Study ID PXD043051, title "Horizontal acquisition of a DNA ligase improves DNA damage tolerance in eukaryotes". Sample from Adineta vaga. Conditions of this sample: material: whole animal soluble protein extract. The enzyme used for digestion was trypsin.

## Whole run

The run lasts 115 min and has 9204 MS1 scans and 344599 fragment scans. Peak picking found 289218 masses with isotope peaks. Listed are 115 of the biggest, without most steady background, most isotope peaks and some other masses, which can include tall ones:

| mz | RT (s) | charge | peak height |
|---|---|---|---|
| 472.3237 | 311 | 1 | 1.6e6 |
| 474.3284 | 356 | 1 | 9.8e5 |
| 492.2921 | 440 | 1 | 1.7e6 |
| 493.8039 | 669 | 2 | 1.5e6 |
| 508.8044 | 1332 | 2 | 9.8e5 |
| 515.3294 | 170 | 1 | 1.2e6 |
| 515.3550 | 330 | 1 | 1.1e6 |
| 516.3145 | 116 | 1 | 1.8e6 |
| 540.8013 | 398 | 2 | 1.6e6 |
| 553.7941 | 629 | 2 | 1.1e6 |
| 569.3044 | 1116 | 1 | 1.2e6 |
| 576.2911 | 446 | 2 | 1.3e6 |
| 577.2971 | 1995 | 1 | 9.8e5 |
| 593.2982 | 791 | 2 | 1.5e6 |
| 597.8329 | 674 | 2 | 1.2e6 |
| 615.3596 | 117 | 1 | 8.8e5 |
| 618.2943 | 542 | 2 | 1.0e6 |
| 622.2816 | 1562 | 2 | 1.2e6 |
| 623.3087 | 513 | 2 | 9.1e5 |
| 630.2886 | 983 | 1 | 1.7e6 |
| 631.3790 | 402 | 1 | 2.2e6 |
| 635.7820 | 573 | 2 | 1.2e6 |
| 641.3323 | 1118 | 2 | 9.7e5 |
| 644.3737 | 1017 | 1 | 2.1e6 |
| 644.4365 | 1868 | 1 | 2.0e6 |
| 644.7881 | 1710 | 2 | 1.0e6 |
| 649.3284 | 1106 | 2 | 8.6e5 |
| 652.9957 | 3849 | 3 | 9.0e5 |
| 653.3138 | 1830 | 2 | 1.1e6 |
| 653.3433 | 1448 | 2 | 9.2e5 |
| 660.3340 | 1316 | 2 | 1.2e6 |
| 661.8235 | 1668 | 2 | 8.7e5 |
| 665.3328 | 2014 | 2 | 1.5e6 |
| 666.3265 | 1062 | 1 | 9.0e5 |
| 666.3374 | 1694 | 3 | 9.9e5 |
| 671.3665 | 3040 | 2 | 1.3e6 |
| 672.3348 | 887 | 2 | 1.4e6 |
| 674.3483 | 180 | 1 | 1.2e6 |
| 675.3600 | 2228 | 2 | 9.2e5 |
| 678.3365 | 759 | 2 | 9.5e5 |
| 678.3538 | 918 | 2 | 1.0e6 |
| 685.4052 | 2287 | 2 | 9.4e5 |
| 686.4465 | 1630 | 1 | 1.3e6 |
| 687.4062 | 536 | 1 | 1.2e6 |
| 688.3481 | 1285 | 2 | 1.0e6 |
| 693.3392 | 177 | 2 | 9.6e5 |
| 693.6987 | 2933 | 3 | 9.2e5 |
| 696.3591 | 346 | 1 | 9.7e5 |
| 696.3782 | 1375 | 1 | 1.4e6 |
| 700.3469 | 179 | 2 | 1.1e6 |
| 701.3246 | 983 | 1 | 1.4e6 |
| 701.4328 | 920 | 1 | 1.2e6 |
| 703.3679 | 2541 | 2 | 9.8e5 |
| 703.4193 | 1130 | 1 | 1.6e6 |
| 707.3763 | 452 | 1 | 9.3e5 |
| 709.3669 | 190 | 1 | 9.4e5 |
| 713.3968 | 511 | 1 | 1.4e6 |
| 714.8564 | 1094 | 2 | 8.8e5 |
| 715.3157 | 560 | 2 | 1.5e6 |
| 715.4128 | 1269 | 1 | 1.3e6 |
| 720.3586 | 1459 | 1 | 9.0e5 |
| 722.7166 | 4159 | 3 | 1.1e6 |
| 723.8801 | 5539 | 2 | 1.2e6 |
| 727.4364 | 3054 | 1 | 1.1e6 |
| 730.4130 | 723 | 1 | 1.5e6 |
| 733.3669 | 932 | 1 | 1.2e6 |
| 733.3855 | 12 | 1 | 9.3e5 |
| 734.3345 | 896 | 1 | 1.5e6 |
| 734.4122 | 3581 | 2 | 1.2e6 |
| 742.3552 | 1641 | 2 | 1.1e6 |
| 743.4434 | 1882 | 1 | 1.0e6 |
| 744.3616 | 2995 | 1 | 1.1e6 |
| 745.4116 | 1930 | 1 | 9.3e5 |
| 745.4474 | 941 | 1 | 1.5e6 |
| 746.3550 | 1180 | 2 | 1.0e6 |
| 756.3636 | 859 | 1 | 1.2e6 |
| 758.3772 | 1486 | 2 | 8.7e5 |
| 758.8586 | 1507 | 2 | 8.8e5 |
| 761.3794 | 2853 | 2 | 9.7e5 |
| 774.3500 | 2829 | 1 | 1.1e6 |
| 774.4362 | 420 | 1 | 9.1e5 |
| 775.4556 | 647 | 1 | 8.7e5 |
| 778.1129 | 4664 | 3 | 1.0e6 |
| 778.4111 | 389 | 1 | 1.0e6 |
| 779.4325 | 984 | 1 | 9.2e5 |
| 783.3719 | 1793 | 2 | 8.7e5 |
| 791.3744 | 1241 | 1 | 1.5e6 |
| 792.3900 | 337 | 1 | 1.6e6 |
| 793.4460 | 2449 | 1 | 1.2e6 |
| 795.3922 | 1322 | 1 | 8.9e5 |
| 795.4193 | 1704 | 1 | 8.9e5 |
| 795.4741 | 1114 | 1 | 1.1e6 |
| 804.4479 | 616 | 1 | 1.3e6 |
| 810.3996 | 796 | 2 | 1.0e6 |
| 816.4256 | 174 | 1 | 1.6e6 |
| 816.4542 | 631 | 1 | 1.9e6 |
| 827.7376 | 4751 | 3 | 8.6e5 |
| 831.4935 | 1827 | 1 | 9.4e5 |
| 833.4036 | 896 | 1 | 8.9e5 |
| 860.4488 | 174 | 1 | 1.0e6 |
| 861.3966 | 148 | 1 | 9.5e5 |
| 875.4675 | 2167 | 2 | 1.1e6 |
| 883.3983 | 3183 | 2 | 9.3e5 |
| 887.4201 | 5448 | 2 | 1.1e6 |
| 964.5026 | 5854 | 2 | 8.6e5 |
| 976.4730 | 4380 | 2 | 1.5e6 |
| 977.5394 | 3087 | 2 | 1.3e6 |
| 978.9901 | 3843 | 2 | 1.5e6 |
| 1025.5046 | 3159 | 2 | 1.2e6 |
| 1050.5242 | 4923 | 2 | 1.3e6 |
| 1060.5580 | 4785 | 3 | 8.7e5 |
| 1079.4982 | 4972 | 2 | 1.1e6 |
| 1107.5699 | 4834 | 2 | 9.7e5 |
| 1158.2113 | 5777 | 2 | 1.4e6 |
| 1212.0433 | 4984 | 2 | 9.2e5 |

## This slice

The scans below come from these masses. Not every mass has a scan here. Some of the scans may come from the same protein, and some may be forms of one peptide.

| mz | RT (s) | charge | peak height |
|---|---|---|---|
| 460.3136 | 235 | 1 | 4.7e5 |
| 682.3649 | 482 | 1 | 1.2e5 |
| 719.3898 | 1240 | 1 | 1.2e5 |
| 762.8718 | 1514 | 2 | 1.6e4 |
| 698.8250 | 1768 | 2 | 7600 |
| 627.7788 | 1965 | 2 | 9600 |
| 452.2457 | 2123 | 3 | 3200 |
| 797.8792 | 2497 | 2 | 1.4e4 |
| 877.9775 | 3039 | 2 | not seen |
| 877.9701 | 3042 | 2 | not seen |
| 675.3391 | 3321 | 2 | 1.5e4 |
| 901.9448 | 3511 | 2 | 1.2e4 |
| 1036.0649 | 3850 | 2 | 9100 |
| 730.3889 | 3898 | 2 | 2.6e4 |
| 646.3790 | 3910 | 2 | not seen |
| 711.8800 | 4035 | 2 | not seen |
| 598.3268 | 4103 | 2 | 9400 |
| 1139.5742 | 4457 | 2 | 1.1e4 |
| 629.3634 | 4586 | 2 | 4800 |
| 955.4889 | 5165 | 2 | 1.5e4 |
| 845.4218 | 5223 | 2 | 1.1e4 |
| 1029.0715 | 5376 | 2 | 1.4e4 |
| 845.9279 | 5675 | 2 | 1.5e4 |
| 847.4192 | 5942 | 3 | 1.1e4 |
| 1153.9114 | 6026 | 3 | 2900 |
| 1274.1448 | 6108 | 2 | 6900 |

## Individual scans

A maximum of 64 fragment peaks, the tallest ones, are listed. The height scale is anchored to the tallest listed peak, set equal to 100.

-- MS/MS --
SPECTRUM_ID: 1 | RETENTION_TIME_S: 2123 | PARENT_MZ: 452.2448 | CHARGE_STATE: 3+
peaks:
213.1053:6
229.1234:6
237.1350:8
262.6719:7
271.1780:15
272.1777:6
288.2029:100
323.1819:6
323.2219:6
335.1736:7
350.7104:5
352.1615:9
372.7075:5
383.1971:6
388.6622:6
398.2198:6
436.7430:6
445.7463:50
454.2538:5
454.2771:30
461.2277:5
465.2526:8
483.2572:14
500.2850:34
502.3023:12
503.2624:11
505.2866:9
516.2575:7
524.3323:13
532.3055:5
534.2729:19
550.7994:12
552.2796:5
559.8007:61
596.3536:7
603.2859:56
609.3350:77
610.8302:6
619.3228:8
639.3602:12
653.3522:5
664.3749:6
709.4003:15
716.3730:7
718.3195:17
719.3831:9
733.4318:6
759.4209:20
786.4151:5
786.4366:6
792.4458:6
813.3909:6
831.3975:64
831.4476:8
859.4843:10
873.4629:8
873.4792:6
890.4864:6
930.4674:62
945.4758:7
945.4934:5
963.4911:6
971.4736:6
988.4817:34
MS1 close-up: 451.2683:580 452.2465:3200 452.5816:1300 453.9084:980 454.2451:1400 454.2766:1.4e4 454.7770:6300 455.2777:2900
Assignment: HVIDSFRPDIR
Confidence: confident
Also possible: none found
Peak labels:
- b2, 237.1350
- y2-NH3, 271.1780
- y2, 288.2029
- y7-H2O++, 436.7430
- y7++, 445.7463
- b4, 465.2526
- y4-NH3, 483.2572
- y4, 500.2850
- y8++, 503.2624
- int(FRPD), 516.2575
- b9++, 534.2729
- y9-H2O++, 550.7994
- b5, 552.2796
- y9++, 559.8007
- y10++, 609.3350
- y5-NH3, 639.3602
- y6-NH3, 786.4151
- y7-NH3, 873.4629
- y7, 890.4864
- y8-NH3, 988.4817

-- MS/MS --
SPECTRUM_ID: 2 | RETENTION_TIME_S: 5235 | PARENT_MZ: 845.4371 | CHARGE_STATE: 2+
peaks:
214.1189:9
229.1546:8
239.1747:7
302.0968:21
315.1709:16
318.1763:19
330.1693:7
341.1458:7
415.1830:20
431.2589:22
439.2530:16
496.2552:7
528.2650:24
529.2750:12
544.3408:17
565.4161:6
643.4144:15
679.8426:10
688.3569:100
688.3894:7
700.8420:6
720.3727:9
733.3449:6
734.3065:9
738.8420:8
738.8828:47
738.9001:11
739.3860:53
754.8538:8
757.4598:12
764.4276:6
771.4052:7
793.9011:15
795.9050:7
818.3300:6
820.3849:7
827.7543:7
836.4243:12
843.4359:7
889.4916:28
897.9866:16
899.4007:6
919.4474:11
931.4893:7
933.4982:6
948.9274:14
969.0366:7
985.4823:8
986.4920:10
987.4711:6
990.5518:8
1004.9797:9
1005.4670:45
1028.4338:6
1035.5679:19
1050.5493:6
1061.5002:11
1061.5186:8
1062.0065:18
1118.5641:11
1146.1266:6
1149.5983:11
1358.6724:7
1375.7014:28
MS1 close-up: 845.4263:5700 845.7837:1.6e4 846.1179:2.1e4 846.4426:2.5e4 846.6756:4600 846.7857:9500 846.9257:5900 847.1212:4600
Assignment: DVTPQNFMNVLLGNK
Confidence: fairly confident
Also possible: none found
Peak labels:
- y3, 318.1763
- y4, 431.2589
- y5, 544.3408
- y6, 643.4144
- y7, 757.4598
- p-H2O++, 836.4243
- y9, 1035.5679
- y10, 1149.5983

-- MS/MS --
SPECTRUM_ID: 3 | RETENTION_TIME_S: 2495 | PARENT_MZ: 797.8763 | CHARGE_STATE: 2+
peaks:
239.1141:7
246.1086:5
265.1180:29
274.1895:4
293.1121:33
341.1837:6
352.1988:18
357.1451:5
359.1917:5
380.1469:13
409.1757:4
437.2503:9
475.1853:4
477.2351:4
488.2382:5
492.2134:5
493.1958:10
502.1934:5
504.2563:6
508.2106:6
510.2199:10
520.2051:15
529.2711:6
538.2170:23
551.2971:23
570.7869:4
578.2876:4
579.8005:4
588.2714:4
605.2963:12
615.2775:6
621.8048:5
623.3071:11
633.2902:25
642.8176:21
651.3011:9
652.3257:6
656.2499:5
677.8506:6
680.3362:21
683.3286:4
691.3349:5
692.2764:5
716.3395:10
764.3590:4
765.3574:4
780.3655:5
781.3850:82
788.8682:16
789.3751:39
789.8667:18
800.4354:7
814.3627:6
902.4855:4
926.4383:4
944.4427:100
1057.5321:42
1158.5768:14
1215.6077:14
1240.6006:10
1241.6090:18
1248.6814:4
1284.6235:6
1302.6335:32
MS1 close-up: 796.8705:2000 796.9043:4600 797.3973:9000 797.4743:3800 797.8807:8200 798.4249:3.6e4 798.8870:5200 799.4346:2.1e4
Assignment: YESGTLYTENYVR
Confidence: confident
Also possible: none found
Peak labels:
- int(SGT), 246.1086
- a2, 265.1180
- y2, 274.1895
- b2, 293.1121
- int(SGTL), 359.1917
- b3, 380.1469
- y3, 437.2503
- a5, 510.2199
- b5-H2O, 520.2051
- y8++, 529.2711
- b5, 538.2170
- y4, 551.2971
- y9-H2O++, 570.7869
- y9++, 579.8005
- a6, 623.3071
- b6-H2O, 633.2902
- y11-H2O++, 642.8176
- b6, 651.3011
- y5, 680.3362
- y12++, 716.3395
- y6-NH3, 764.3590
- y6, 781.3850
- p-H2O++, 788.8682
- p-NH3++, 789.3751
- b7, 814.3627
- y7-H2O, 926.4383
- y7, 944.4427
- y8, 1057.5321
- y9, 1158.5768
- y10, 1215.6077
- y11-H2O, 1284.6235
- y11, 1302.6335

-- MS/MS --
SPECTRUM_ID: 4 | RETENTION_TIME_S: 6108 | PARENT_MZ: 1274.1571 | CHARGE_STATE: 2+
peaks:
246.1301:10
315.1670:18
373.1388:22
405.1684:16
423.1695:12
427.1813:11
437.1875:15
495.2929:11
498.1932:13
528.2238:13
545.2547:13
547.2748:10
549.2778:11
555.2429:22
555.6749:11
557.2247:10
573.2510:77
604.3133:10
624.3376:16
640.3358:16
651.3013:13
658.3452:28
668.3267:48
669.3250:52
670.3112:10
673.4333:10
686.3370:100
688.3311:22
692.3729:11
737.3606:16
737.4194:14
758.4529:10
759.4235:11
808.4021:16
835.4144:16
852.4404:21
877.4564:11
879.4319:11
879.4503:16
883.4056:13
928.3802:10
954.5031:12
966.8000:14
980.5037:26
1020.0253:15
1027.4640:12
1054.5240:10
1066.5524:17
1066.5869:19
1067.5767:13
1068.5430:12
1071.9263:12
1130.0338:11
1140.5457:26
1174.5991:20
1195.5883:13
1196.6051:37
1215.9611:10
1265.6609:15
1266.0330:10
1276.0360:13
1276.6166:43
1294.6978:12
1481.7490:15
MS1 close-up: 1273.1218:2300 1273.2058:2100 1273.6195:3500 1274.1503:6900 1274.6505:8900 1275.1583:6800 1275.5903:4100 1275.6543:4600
Assignment: no reliable match

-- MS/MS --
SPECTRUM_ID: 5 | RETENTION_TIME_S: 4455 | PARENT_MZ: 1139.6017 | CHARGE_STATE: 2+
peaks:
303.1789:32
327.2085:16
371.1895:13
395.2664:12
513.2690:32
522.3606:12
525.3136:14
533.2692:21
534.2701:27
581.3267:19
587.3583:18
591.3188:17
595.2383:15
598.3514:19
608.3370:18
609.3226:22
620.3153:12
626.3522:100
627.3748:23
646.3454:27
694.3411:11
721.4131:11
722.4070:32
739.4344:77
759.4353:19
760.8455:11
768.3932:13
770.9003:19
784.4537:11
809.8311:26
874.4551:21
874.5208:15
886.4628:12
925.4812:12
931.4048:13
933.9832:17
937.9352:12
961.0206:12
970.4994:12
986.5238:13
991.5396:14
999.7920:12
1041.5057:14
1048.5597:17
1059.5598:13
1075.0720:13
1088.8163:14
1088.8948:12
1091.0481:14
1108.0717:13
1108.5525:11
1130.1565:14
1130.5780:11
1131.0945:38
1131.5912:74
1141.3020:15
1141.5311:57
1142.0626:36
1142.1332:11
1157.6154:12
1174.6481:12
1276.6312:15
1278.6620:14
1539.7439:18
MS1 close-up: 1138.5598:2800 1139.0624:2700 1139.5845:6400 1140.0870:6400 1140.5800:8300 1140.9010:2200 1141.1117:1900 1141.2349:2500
Assignment: EGLLNVIYTTDGKDIITEQR
Confidence: confident
Also possible: none found
Peak labels:
- y2, 303.1789
- y4, 533.2692
- a6, 598.3514
- b6-H2O, 608.3370
- b6-NH3, 609.3226
- b6, 626.3522
- y5, 646.3454
- b13-NH3++, 694.3411
- b7-H2O, 721.4131
- b7-NH3, 722.4070
- b7, 739.4344
- y6, 759.4353
- y7, 874.4551
- b9-NH3, 986.5238
- y9, 1059.5598
- y19++, 1075.0720
- p-H2O++, 1130.5780
- p-NH3++, 1131.0945
- p-NH3++ 13C, 1131.5912
- b12, 1276.6312
- y13, 1539.7439

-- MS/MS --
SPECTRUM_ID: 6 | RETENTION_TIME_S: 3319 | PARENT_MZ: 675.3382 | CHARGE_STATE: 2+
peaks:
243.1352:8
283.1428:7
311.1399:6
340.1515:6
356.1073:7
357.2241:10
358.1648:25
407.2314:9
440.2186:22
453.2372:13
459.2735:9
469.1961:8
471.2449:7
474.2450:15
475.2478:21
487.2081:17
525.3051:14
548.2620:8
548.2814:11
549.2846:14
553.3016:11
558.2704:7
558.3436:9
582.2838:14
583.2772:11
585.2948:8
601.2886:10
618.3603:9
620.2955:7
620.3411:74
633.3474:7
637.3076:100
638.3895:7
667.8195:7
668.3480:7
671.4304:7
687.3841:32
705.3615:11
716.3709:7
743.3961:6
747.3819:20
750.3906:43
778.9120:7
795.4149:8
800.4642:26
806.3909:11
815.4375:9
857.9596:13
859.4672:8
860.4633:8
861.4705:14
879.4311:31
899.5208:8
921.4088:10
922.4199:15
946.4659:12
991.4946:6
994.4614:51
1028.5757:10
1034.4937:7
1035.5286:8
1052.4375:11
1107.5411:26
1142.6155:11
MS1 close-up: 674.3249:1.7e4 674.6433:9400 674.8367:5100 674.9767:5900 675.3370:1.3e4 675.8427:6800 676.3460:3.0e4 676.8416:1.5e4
Assignment: EILDEIYANGGR
Confidence: confident
Also possible: none found
Peak labels:
- b2, 243.1352
- y8++, 440.2186
- b4-H2O, 453.2372
- b4, 471.2449
- y5, 474.2450
- b5-H2O, 582.2838
- y6, 637.3076
- y7, 750.3906
- y8, 879.4311
- y9, 994.4614
- y10, 1107.5411

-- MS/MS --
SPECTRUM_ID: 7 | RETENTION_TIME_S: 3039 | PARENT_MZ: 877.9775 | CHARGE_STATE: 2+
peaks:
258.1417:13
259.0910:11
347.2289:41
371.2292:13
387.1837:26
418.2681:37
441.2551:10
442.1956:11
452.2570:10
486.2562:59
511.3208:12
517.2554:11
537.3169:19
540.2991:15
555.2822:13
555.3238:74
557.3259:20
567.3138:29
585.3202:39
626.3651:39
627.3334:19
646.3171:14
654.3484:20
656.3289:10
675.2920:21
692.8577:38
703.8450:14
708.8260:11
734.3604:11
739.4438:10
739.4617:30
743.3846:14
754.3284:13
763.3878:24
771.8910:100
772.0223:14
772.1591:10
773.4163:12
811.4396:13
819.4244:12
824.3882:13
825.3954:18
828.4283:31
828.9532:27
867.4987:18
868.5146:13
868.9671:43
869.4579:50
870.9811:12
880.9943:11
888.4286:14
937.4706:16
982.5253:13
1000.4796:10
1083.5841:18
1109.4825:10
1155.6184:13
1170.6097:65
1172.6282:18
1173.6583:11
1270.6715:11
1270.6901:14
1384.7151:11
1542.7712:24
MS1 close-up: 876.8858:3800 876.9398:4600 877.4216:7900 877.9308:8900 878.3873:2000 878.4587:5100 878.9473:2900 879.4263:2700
Assignment: not identified

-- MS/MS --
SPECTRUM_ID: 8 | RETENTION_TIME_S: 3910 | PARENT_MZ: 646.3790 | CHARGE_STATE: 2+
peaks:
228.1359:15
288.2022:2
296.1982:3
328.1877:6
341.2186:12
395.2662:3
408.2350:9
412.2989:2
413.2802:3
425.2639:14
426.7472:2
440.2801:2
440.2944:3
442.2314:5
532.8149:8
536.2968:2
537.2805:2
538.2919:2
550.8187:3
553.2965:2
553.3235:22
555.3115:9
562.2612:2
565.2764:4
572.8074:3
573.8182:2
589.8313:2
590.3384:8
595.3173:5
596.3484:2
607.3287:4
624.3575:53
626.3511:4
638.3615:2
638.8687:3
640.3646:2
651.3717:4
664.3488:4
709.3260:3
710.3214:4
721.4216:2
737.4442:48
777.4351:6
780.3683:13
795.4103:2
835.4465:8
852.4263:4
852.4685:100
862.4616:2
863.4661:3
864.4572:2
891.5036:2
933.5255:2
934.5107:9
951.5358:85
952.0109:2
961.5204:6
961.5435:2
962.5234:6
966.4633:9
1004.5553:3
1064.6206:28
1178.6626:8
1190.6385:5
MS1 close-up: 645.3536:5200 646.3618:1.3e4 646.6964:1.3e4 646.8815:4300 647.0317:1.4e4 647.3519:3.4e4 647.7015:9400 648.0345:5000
Assignment: INIVDLAQHLR
Confidence: confident
Also possible: none found
Peak labels:
- b2, 228.1359
- y2, 288.2022
- int(IVD), 328.1877
- b3, 341.2186
- y3-NH3, 408.2350
- y3, 425.2639
- b4, 440.2801
- int(NIVD), 442.2314
- y9++, 532.8149
- y4-NH3, 536.2968
- b5-NH3, 538.2919
- b10-NH3++, 550.8187
- y4, 553.3235
- b5, 555.3115
- y10++, 589.8313
- y5-NH3, 607.3287
- y5, 624.3575
- b6-NH3, 651.3717
- b7-H2O, 721.4216
- y6, 737.4442
- y7-NH3, 835.4465
- y7, 852.4685
- y8-H2O, 933.5255
- y8-NH3, 934.5107
- y8, 951.5358
- b9, 1004.5553
- y9, 1064.6206
- y10, 1178.6626

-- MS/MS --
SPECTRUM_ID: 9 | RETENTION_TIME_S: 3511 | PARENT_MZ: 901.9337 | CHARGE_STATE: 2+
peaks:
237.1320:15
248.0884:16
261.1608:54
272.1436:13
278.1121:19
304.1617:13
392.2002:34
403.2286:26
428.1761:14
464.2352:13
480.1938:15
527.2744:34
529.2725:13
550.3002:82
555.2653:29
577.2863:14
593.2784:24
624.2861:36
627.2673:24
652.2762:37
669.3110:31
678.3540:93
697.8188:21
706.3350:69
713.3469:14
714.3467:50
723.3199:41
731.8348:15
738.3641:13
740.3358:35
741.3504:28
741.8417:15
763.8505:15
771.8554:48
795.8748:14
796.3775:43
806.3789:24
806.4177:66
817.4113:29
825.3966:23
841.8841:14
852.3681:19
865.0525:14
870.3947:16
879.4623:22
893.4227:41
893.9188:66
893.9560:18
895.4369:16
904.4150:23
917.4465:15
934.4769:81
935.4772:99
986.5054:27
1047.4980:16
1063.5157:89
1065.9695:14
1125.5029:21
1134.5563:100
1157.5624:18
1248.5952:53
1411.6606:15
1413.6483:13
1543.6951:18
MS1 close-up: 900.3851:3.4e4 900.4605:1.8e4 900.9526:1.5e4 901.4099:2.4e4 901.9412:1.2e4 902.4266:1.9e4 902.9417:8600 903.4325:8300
Assignment: LFMYNAEQQQFVER
Confidence: confident
Also possible: none found
Peak labels:
- b2, 261.1608
- int(YN), 278.1121
- y2, 304.1617
- b3, 392.2002
- y3, 403.2286
- int(MYNA), 480.1938
- y4, 550.3002
- b4, 555.2653
- b5-NH3, 652.2762
- b5, 669.3110
- y5, 678.3540
- y11-NH3++, 697.8188
- y11++, 706.3350
- b6-NH3, 723.3199
- b6, 740.3358
- y12++, 771.8554
- y6, 806.4177
- b7-NH3, 852.3681
- p-NH3++, 893.4227
- p-NH3++ 13C, 893.9188
- y7-NH3, 917.4465
- y7, 934.4769
- y8, 1063.5157
- b9, 1125.5029
- y9, 1134.5563
- y10, 1248.5952
- y11, 1411.6606

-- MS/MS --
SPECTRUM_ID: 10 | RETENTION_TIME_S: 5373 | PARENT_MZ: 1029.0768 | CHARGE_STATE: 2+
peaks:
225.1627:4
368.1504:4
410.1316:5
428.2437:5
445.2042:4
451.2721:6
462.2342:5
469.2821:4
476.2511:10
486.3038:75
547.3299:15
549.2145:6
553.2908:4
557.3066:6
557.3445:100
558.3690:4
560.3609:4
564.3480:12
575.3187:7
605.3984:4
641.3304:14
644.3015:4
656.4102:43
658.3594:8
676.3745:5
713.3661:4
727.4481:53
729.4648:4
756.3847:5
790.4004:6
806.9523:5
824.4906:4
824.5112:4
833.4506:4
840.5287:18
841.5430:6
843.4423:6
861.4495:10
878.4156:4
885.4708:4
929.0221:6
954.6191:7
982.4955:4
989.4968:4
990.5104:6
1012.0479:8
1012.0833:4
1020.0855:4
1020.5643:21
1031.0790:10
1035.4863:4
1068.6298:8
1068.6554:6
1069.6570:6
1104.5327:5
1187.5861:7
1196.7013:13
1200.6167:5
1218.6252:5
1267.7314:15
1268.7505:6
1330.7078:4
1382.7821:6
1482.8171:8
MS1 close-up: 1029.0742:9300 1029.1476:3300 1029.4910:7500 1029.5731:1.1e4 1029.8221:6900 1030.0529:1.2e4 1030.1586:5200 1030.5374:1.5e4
Assignment: VTINFTNAQDLLAVAPLTR
Confidence: confident
Also possible: none found
Peak labels:
- b4, 428.2437
- y4-NH3, 469.2821
- int(TINF), 476.2511
- y4, 486.3038
- b5-H2O, 557.3066
- y5, 557.3445
- b5, 575.3187
- y6, 656.4102
- b6-H2O, 658.3594
- b6, 676.3745
- y7, 727.4481
- b7, 790.4004
- y15-NH3++, 806.9523
- a8, 833.4506
- y8, 840.5287
- b8-H2O, 843.4423
- b8, 861.4495
- y17++, 929.0221
- b9, 989.4968
- p-H2O++, 1020.0855
- p-NH3++, 1020.5643
- y10, 1068.6298
- b10, 1104.5327
- y11, 1196.7013
- y12, 1267.7314
- b12, 1330.7078
- y14, 1482.8171

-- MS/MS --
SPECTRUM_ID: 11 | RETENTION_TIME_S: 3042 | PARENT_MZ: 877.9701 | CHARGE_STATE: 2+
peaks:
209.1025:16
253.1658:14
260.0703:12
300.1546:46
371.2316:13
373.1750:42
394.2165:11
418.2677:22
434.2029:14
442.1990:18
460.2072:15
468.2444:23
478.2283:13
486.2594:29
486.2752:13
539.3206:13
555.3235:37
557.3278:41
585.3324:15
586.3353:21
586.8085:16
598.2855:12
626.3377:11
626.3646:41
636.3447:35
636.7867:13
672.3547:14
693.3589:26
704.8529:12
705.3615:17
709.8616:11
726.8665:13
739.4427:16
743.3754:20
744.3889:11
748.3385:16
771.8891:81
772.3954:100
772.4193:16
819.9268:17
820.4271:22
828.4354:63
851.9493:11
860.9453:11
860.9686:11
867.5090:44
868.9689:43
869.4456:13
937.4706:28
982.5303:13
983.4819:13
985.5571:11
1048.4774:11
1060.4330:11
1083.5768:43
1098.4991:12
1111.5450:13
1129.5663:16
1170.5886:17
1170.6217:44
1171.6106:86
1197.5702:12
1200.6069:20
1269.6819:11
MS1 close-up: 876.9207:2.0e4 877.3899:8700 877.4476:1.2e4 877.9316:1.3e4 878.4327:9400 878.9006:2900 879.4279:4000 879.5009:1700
Assignment: unassigned

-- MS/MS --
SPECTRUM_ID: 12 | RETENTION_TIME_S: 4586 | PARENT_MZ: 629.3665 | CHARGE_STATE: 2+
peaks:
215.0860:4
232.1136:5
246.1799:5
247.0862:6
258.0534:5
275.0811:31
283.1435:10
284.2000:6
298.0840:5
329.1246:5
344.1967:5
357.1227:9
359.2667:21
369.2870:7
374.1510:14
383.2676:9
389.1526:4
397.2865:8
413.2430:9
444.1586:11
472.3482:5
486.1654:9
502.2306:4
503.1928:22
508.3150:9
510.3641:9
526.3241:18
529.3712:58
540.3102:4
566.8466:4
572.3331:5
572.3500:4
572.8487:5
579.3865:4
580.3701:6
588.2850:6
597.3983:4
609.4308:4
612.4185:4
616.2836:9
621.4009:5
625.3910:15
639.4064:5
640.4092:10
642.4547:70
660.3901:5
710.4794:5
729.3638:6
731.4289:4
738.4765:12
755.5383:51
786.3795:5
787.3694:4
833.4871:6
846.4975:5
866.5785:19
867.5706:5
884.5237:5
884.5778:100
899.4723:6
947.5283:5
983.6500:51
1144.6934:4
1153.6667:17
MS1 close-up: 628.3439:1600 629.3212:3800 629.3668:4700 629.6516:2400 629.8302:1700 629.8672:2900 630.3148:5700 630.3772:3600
Assignment: NC[Carbamidomethyl]VELIGLLVK
Confidence: confident
Also possible: none found
Peak labels:
- y2, 246.1799
- a2, 247.0862
- b2-NH3, 258.0534
- b2, 275.0811
- b3-NH3, 357.1227
- y3, 359.2667
- b3, 374.1510
- int(GLLV), 383.2676
- int(C[Carbamidomethyl]VE), 389.1526
- int(ELIG), 413.2430
- y4, 472.3482
- b4-NH3, 486.1654
- int(C[Carbamidomethyl]VEL), 502.2306
- b4, 503.1928
- y5, 529.3712
- y10++, 572.3500
- y10++ 13C, 572.8487
- a5, 588.2850
- b5, 616.2836
- y6, 642.4547
- b6, 729.3638
- y7, 755.5383
- b7, 786.3795
- y8-H2O, 866.5785
- y8-NH3, 867.5706
- y8, 884.5778
- b8, 899.4723
- y9, 983.6500

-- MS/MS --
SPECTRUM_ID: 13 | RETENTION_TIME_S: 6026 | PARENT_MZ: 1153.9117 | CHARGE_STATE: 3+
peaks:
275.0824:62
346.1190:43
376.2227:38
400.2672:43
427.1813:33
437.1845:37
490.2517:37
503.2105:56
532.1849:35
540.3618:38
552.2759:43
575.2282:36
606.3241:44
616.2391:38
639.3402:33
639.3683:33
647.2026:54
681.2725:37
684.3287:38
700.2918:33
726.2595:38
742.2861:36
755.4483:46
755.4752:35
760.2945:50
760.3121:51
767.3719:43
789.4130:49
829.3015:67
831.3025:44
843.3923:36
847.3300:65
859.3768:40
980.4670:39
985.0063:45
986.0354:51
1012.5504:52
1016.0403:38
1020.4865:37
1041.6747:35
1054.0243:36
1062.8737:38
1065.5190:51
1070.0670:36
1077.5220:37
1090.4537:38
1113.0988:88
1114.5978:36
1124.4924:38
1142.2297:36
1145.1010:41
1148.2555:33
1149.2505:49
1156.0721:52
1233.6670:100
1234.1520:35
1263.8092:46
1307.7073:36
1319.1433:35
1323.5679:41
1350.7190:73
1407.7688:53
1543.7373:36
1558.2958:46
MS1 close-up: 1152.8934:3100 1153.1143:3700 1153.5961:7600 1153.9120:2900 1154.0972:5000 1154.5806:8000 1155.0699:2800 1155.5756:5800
Assignment: C[Carbamidomethyl]SPGEDLSFLESNSVDLITIATALHWLDVEK
Confidence: fairly confident
Also possible: none found
Peak labels:
- y4, 490.2517
- y10++, 606.3241
- y6, 789.4130
- y18++, 1012.5504
- y20++, 1113.0988
- y22++, 1234.1520
- y23++, 1307.7073
- y25++, 1407.7688
- y28++, 1558.2958

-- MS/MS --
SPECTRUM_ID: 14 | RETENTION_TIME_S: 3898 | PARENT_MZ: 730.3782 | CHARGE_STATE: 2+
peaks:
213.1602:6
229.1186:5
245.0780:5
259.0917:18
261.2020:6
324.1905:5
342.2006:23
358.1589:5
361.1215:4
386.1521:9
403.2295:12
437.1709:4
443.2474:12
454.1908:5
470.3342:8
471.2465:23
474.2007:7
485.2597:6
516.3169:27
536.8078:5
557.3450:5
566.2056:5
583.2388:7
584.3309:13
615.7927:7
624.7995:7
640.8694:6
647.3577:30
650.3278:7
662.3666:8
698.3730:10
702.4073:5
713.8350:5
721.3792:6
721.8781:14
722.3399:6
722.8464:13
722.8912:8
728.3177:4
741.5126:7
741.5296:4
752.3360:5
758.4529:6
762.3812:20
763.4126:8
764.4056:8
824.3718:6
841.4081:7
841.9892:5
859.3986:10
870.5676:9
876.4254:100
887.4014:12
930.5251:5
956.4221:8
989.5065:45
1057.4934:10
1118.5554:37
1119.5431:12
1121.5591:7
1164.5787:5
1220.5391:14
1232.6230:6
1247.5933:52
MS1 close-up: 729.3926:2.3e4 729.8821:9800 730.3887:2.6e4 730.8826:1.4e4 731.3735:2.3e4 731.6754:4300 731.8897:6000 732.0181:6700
Assignment: LVEEINDMLVER
Confidence: confident
Also possible: none found
Peak labels:
- b2, 213.1602
- int(VE), 229.1186
- int(EE), 259.0917
- b3-H2O, 324.1905
- b3, 342.2006
- int(VEE), 358.1589
- y3, 403.2295
- a4, 443.2474
- b4, 471.2465
- int(INDM), 474.2007
- y4, 516.3169
- b5, 584.3309
- y10-NH3++, 615.7927
- y5, 647.3577
- b6, 698.3730
- p-H2O++, 721.3792
- y6, 762.3812
- y7-NH3, 859.3986
- y7, 876.4254
- y8, 989.5065
- y9, 1118.5554
- y10, 1247.5933

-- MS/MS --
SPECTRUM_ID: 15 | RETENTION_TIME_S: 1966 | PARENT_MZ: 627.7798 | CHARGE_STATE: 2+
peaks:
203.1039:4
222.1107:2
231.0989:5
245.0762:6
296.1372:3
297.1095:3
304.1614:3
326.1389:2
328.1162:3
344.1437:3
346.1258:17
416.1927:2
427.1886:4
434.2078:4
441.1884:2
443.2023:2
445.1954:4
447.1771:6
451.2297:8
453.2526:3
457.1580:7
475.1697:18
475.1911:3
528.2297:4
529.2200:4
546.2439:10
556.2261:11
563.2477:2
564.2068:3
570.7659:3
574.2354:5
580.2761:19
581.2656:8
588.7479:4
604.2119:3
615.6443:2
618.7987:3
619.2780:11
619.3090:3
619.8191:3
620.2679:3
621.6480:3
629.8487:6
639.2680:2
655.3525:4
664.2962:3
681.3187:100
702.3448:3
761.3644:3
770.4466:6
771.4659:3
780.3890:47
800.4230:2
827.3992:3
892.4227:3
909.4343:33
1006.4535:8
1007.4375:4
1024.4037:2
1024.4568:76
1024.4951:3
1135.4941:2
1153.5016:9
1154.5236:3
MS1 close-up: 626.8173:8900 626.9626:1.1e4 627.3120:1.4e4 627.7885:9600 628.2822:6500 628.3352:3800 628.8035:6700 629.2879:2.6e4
Assignment: SEEEVTEFER
Confidence: confident
Also possible: none found
Peak labels:
- int(TE-CO), 203.1039
- int(TE), 231.0989
- y2, 304.1614
- b3-H2O, 328.1162
- b3, 346.1258
- y3-NH3, 434.2078
- y3, 451.2297
- b4-H2O, 457.1580
- b4, 475.1697
- a5, 546.2439
- b5-H2O, 556.2261
- y4-NH3, 563.2477
- b5, 574.2354
- y4, 580.2761
- y5-NH3, 664.2962
- y5, 681.3187
- y6, 780.3890
- y7, 909.4343

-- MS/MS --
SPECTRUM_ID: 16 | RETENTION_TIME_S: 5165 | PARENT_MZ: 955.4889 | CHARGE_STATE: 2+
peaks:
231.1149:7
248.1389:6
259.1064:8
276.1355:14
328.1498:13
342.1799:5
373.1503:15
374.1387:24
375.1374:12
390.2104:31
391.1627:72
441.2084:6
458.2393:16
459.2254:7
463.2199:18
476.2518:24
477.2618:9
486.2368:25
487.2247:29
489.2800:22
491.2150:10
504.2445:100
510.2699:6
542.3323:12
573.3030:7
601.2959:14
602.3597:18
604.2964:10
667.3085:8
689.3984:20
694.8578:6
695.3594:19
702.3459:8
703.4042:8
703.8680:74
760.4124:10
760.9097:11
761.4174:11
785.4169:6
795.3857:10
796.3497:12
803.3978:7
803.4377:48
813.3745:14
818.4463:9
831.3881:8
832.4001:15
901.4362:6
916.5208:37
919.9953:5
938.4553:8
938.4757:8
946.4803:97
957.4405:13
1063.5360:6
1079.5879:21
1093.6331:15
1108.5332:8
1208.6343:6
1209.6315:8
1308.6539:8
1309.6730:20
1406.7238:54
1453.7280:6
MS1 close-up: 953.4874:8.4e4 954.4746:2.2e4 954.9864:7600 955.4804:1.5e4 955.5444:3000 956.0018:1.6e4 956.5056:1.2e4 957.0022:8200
Assignment: QFDLPTEYLNSIVTNR
Confidence: confident
Also possible: none found
Peak labels:
- a2, 248.1389
- b2-NH3, 259.1064
- b2, 276.1355
- int(PTE), 328.1498
- b3-H2O, 373.1503
- b3-NH3, 374.1387
- y3, 390.2104
- b3, 391.1627
- a4, 476.2518
- b4-H2O, 486.2368
- b4-NH3, 487.2247
- y4, 489.2800
- int(PTEY), 491.2150
- b4, 504.2445
- a5, 573.3030
- b5, 601.2959
- y5, 602.3597
- int(PTEYL), 604.2964
- y6, 689.3984
- y12-H2O++, 694.8578
- y12-NH3++, 695.3594
- b6, 702.3459
- y12++, 703.8680
- y13++, 760.4124
- y13++ 13C, 760.9097
- y13++ 13C2, 761.4174
- y7-H2O, 785.4169
- a7, 803.3978
- y7, 803.4377
- b7-H2O, 813.3745
- b7, 831.3881
- y8, 916.5208
- p-H2O++, 946.4803
- y9, 1079.5879
- y10, 1208.6343
- y10 13C, 1209.6315
- y11, 1309.6730
- y12, 1406.7238

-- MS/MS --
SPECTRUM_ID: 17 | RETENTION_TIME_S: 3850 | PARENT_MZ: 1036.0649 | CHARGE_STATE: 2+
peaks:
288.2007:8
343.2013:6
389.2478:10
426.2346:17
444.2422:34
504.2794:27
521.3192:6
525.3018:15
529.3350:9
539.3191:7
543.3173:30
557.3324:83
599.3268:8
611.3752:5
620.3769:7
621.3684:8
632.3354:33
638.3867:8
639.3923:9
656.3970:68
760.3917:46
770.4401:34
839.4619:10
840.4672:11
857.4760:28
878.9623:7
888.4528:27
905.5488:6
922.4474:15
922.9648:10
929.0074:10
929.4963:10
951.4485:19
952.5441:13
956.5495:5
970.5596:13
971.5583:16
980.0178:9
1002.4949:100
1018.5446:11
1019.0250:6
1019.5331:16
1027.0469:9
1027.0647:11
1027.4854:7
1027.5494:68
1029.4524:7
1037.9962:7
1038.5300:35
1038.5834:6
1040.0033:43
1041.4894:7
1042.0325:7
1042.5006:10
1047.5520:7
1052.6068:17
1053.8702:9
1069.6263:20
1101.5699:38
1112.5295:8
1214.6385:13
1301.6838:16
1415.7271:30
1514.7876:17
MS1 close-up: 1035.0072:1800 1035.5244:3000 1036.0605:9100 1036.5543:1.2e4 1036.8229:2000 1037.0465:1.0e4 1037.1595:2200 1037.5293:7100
Assignment: ITTQIVNSLVNQQQDTLR
Confidence: confident
Also possible: none found
Peak labels:
- y2, 288.2007
- y3, 389.2478
- b4-H2O, 426.2346
- b4, 444.2422
- y4, 504.2794
- a5, 529.3350
- b5-H2O, 539.3191
- b5, 557.3324
- y5, 632.3354
- b6-H2O, 638.3867
- b6, 656.3970
- y6, 760.3917
- b7, 770.4401
- b8-H2O, 839.4619
- b8, 857.4760
- y7, 888.4528
- y16++, 929.0074
- b9-H2O, 952.5441
- b9, 970.5596
- y8, 1002.4949
- p-H2O++, 1027.0469
- p-NH3++, 1027.5494
- b10-NH3, 1052.6068
- b10, 1069.6263
- y9, 1101.5699
- y10, 1214.6385
- y11, 1301.6838
- y12, 1415.7271
- y13, 1514.7876

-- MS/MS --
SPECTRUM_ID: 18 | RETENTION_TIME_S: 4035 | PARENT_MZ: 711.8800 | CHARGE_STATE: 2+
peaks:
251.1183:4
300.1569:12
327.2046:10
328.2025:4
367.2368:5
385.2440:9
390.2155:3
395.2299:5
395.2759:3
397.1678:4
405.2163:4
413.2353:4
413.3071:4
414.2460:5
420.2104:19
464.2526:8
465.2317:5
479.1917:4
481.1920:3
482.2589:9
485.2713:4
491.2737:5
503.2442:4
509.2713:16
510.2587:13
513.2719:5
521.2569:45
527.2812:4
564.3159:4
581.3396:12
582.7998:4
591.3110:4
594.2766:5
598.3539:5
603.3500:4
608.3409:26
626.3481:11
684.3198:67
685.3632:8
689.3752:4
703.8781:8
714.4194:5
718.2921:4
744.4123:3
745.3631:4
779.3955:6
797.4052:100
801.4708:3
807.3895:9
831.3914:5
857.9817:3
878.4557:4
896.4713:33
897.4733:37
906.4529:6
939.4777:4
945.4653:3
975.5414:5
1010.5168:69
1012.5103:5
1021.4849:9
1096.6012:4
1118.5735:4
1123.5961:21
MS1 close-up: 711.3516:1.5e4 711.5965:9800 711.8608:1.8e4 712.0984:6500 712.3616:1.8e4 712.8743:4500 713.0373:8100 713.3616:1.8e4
Assignment: EGLLNVIYTTDGK
Confidence: confident
Also possible: none found
Peak labels:
- b3, 300.1569
- int(LNV), 327.2046
- a4, 385.2440
- b4-H2O, 395.2299
- b4, 413.2353
- y4, 420.2104
- int(YTTD), 481.1920
- y5-H2O, 503.2442
- b5-H2O, 509.2713
- b5-NH3, 510.2587
- y5, 521.2569
- b5, 527.2812
- a6, 598.3539
- b6-H2O, 608.3409
- b6, 626.3481
- y6, 684.3198
- y7-H2O, 779.3955
- y7, 797.4052
- y8-H2O, 878.4557
- y8, 896.4713
- y8 13C, 897.4733
- y9, 1010.5168
- y10, 1123.5961

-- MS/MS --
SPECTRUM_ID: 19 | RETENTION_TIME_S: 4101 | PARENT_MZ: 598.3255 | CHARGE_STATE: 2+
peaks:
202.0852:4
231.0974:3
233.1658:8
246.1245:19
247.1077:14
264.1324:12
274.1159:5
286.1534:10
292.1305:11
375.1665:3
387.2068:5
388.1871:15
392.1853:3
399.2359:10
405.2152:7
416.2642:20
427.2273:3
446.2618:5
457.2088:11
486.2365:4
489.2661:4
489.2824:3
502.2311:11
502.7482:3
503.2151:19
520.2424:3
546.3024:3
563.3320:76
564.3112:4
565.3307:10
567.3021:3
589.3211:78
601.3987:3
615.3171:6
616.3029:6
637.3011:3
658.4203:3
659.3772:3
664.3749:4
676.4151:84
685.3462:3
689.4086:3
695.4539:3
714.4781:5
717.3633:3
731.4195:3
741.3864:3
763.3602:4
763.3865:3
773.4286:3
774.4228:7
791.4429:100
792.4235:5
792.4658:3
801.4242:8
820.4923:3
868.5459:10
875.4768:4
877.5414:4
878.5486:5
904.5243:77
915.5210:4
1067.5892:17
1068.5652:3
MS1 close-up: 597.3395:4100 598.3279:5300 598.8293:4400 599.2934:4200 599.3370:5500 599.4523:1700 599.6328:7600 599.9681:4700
Assignment: QYLDLFIQR
Confidence: confident
Also possible: none found
Peak labels:
- a2, 264.1324
- b2-H2O, 274.1159
- y2-NH3, 286.1534
- b2, 292.1305
- b3-H2O, 387.2068
- b3-NH3, 388.1871
- int(YLD), 392.1853
- y3-NH3, 399.2359
- b3, 405.2152
- y3, 416.2642
- b4-H2O, 502.2311
- b4-NH3, 503.2151
- b4, 520.2424
- y4-NH3, 546.3024
- y4, 563.3320
- p-H2O++, 589.3211
- b5-H2O, 615.3171
- b5-NH3, 616.3029
- y5, 676.4151
- y6-H2O, 773.4286
- y6-NH3, 774.4228
- y6, 791.4429
- b7-H2O, 875.4768
- y7, 904.5243
- y8, 1067.5892

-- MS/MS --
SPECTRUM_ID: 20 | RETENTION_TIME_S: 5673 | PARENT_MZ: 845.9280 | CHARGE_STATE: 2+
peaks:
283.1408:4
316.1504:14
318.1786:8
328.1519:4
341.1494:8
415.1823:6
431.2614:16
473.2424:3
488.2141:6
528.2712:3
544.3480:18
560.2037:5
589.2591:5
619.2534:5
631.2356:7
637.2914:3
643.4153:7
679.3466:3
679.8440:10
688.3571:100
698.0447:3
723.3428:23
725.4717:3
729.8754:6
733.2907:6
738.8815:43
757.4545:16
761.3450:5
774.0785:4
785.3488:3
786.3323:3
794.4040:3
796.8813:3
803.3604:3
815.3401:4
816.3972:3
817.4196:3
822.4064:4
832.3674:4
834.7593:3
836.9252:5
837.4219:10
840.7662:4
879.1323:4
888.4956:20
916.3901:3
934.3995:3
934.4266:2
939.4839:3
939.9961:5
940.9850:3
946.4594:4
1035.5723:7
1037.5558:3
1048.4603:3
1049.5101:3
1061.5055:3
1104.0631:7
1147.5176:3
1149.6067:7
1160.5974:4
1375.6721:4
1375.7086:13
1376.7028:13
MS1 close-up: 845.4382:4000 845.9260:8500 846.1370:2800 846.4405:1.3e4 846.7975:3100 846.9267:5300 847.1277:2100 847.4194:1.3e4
Compared with scan 2, this peptide measures about 0.98 Da heavier. Recurring here: scan 2's y3, y4, y5, y6, y7, y9 and y10.
Assignment: DVTPQ[Deamidated]NFMNVLLGNK
Confidence: fairly confident
Also possible: none found
Peak labels:
- b3, 316.1504
- y3, 318.1786
- int(TPQ[Deamidated]), 328.1519
- int(PQ[Deamidated]N), 341.1494
- y4, 431.2614
- int(PQ[Deamidated]NF), 488.2141
- y5, 544.3480
- int(PQ[Deamidated]NFM), 619.2534
- y6, 643.4153
- y12-NH3++, 679.8440
- y12++, 688.3571
- y13-H2O++, 729.8754
- y13++, 738.8815
- y7, 757.4545
- b7-H2O, 785.3488
- b7-NH3, 786.3323
- b7, 803.3604
- p-H2O++, 836.9252
- p-NH3++, 837.4219
- y8, 888.4956
- b8-H2O, 916.3901
- b8, 934.3995
- y9, 1035.5723
- b10, 1147.5176
- y10, 1149.6067
- y12, 1375.7086
- y12 13C, 1376.7028

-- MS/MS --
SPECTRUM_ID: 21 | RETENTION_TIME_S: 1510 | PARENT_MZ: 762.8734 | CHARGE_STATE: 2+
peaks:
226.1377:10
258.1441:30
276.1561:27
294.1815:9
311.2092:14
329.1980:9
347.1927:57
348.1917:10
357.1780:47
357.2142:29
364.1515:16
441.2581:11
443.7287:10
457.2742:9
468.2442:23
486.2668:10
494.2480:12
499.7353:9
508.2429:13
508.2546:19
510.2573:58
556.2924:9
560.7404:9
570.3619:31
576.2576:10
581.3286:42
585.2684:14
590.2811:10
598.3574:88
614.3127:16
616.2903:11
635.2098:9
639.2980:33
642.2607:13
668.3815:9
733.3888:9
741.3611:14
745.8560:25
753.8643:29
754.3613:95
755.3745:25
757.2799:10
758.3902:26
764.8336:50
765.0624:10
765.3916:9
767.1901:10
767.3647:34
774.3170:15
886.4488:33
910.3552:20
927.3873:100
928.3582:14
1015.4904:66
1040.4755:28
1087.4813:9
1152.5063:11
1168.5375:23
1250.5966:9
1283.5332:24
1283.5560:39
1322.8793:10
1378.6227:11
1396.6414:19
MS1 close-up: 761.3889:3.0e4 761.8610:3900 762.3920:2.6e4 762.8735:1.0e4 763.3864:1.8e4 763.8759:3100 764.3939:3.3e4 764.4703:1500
Assignment: KLNEIC[Carbamidomethyl]QEYAEK
Confidence: confident
Also possible: none found
Peak labels:
- y2-H2O, 258.1441
- y2, 276.1561
- y3, 347.1927
- int(LNE), 357.1780
- int(EYA), 364.1515
- b7++, 443.7287
- b4-NH3, 468.2442
- b8-NH3++, 499.7353
- b8++, 508.2429
- y4, 510.2573
- a5, 570.3619
- y9-H2O++, 576.2576
- b5-NH3, 581.3286
- y9++, 585.2684
- b5, 598.3574
- b10-H2O++, 616.2903
- y5, 639.2980
- b6-NH3, 741.3611
- p-H2O++, 753.8643
- p-NH3++, 754.3613
- b6, 758.3902
- y6, 767.3647
- b7, 886.4488
- y7-NH3, 910.3552
- y7, 927.3873
- b8, 1015.4904
- y8, 1040.4755
- y9-NH3, 1152.5063
- y10, 1283.5560
- b11, 1378.6227
- y11, 1396.6414

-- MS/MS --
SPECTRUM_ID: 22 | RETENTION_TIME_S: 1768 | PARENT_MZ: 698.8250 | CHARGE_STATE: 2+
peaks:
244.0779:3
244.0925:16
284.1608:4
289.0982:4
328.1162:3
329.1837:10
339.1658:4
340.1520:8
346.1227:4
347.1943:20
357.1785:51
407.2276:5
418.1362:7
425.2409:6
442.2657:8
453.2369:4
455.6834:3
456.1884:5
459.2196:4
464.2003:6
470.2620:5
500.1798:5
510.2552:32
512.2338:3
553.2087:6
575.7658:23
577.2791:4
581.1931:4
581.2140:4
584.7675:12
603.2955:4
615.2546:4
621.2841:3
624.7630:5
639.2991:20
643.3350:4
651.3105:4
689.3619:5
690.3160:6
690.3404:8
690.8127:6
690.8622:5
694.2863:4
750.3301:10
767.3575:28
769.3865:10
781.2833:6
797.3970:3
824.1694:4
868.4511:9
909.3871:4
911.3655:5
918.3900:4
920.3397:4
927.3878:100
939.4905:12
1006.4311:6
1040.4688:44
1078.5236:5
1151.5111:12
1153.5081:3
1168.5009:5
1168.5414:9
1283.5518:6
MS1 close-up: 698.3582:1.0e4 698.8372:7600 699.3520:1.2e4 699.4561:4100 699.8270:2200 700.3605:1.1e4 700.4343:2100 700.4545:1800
Relative to scan 21, this peptide measures about 128.10 Da lighter. Shared peaks include scan 21's y3, y4, y5, y6, y7, y8 and y10. Moved by the same mass: scan 21's b5 to 470.2620 (b4 here).
Assignment: LNEIC[Carbamidomethyl]QEYAEK
Confidence: confident
Also possible: none found
Peak labels:
- int(NE), 244.0925
- int(C[Carbamidomethyl]Q), 289.0982
- a3, 329.1837
- b3-H2O, 339.1658
- b3-NH3, 340.1520
- y3, 347.1943
- b3, 357.1785
- int(C[Carbamidomethyl]QE), 418.1362
- a4, 442.2657
- b4-NH3, 453.2369
- y7-NH3++, 455.6834
- y7++, 464.2003
- b4, 470.2620
- y4, 510.2552
- y8-NH3++, 512.2338
- y5-H2O, 621.2841
- y5, 639.2991
- p-NH3++, 690.3160
- p-NH3++ 13C, 690.8127
- y6-NH3, 750.3301
- y6, 767.3575
- y7-H2O, 909.3871
- y7, 927.3878
- y8, 1040.4688
- y9-H2O, 1151.5111
- y10, 1283.5518

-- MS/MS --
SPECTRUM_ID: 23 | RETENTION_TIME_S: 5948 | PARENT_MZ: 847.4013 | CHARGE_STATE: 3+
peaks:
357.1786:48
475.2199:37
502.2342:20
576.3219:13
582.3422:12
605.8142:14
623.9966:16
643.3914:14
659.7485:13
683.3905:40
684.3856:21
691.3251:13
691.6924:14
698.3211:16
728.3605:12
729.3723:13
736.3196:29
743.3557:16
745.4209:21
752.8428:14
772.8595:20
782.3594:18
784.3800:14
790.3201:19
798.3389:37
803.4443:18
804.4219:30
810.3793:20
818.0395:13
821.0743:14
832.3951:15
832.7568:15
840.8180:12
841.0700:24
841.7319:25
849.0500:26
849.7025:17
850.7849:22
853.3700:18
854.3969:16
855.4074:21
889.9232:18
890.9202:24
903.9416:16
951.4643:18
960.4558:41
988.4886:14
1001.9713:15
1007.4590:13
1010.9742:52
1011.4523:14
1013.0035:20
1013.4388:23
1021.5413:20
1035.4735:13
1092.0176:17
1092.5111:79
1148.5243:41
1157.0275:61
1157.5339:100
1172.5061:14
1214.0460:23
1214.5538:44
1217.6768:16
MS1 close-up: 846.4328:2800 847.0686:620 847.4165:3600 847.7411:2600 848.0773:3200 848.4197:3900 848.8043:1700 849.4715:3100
Assignment: INEYTDFIHEMSDVYTFFLR
Confidence: confident
Also possible: none found
Peak labels:
- b3, 357.1786
- b4-H2O, 502.2342
- y4, 582.3422
- y5, 683.3905
- b6, 736.3196
- y12++, 772.8595
- b13++, 798.3389
- p-NH3+++, 841.7319
- y15-H2O++, 951.4643
- y15++, 960.4558
- y16-H2O++, 1001.9713
- y16++, 1010.9742
- y17++, 1092.5111
- y18-NH3++, 1148.5243
- y18++, 1157.0275
- y18++ 13C, 1157.5339
- y19++, 1214.0460
- y19++ 13C, 1214.5538

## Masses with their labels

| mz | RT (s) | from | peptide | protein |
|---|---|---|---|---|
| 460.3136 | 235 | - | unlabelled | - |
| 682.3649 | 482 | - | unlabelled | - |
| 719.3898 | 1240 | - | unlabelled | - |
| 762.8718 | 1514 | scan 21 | KLNEIC[Carbamidomethyl]QEYAEK | E3 UFM1-protein ligase 1 homolog (A0A813YBW1) |
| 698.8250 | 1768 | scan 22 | LNEIC[Carbamidomethyl]QEYAEK | E3 UFM1-protein ligase 1 homolog (A0A813YBW1) |
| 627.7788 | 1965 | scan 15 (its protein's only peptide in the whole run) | SEEEVTEFER | VPS37 C-terminal domain-containing protein (A0A814YLX6) (rests on one peptide) |
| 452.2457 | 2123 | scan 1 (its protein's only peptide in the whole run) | HVIDSFRPDIR | MATH domain-containing protein (A0A816GRW8) (rests on one peptide) |
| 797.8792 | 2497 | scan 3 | YESGTLYTENYVR | E3 UFM1-protein ligase 1 homolog (A0A813YBW1) |
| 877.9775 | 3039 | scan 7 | unlabelled | - |
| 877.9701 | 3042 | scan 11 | unlabelled | - |
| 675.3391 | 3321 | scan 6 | EILDEIYANGGR | E3 UFM1-protein ligase 1 homolog (A0A813YBW1) |
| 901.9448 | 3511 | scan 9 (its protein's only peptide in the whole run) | LFMYNAEQQQFVER | RanBD1 domain-containing protein (A0A815PI60) (rests on one peptide) |
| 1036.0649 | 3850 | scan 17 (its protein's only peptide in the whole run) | ITTQIVNSLVNQQQDTLR | Coiled-coil domain-containing protein 93 (A0A814UIS9) (rests on one peptide) |
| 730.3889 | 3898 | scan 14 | LVEEINDMLVER | E3 UFM1-protein ligase 1 homolog (A0A813YBW1) |
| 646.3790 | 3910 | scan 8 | INIVDLAQHLR | E3 UFM1-protein ligase 1 homolog (A0A813YBW1) |
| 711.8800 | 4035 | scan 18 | EGLLNVIYTTDGK | E3 UFM1-protein ligase 1 homolog (A0A813YBW1) |
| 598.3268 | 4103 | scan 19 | QYLDLFIQR | a variant or close relative of E3 UFM1-protein ligase 1 homolog (A0A813YBW1) |
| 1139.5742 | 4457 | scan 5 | EGLLNVIYTTDGKDIITEQR | E3 UFM1-protein ligase 1 homolog (A0A813YBW1) |
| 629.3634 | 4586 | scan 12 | NC[Carbamidomethyl]VELIGLLVK | E3 UFM1-protein ligase 1 homolog (A0A813YBW1) |
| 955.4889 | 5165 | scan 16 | QFDLPTEYLNSIVTNR | E3 UFM1-protein ligase 1 homolog (A0A813YBW1) |
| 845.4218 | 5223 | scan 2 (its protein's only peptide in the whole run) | DVTPQNFMNVLLGNK | Hemoglobinase (A0A813SEA6) (or a close relative) (rests on one peptide) |
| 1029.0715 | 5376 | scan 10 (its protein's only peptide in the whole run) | VTINFTNAQDLLAVAPLTR | BZIP domain-containing protein (A0A814TI84) (rests on one peptide) |
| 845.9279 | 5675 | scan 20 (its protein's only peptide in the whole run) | DVTPQ[Deamidated]NFMNVLLGNK | Hemoglobinase (A0A813SEA6) (or a close relative) (rests on one peptide) |
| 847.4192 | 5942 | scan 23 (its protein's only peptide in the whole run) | INEYTDFIHEMSDVYTFFLR | Homeobox protein aristaless-like 4 (A0A815H1B6) (rests on one peptide) |
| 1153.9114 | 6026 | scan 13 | C[Carbamidomethyl]SPGEDLSFLESNSVDLITIATALHWLDVEK | Methyltransferase type 11 domain-containing protein (A0A816DPW0) |
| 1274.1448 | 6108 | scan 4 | unlabelled | - |

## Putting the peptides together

- Scans 3, 5, 6, 8, 12, 14, 16, 18, 19, 21 and 22: 11 peptides of E3 UFM1-protein ligase 1 homolog (EDS130_LOCUS8840, A0A813YBW1, Adineta ricciae) or of its close relatives.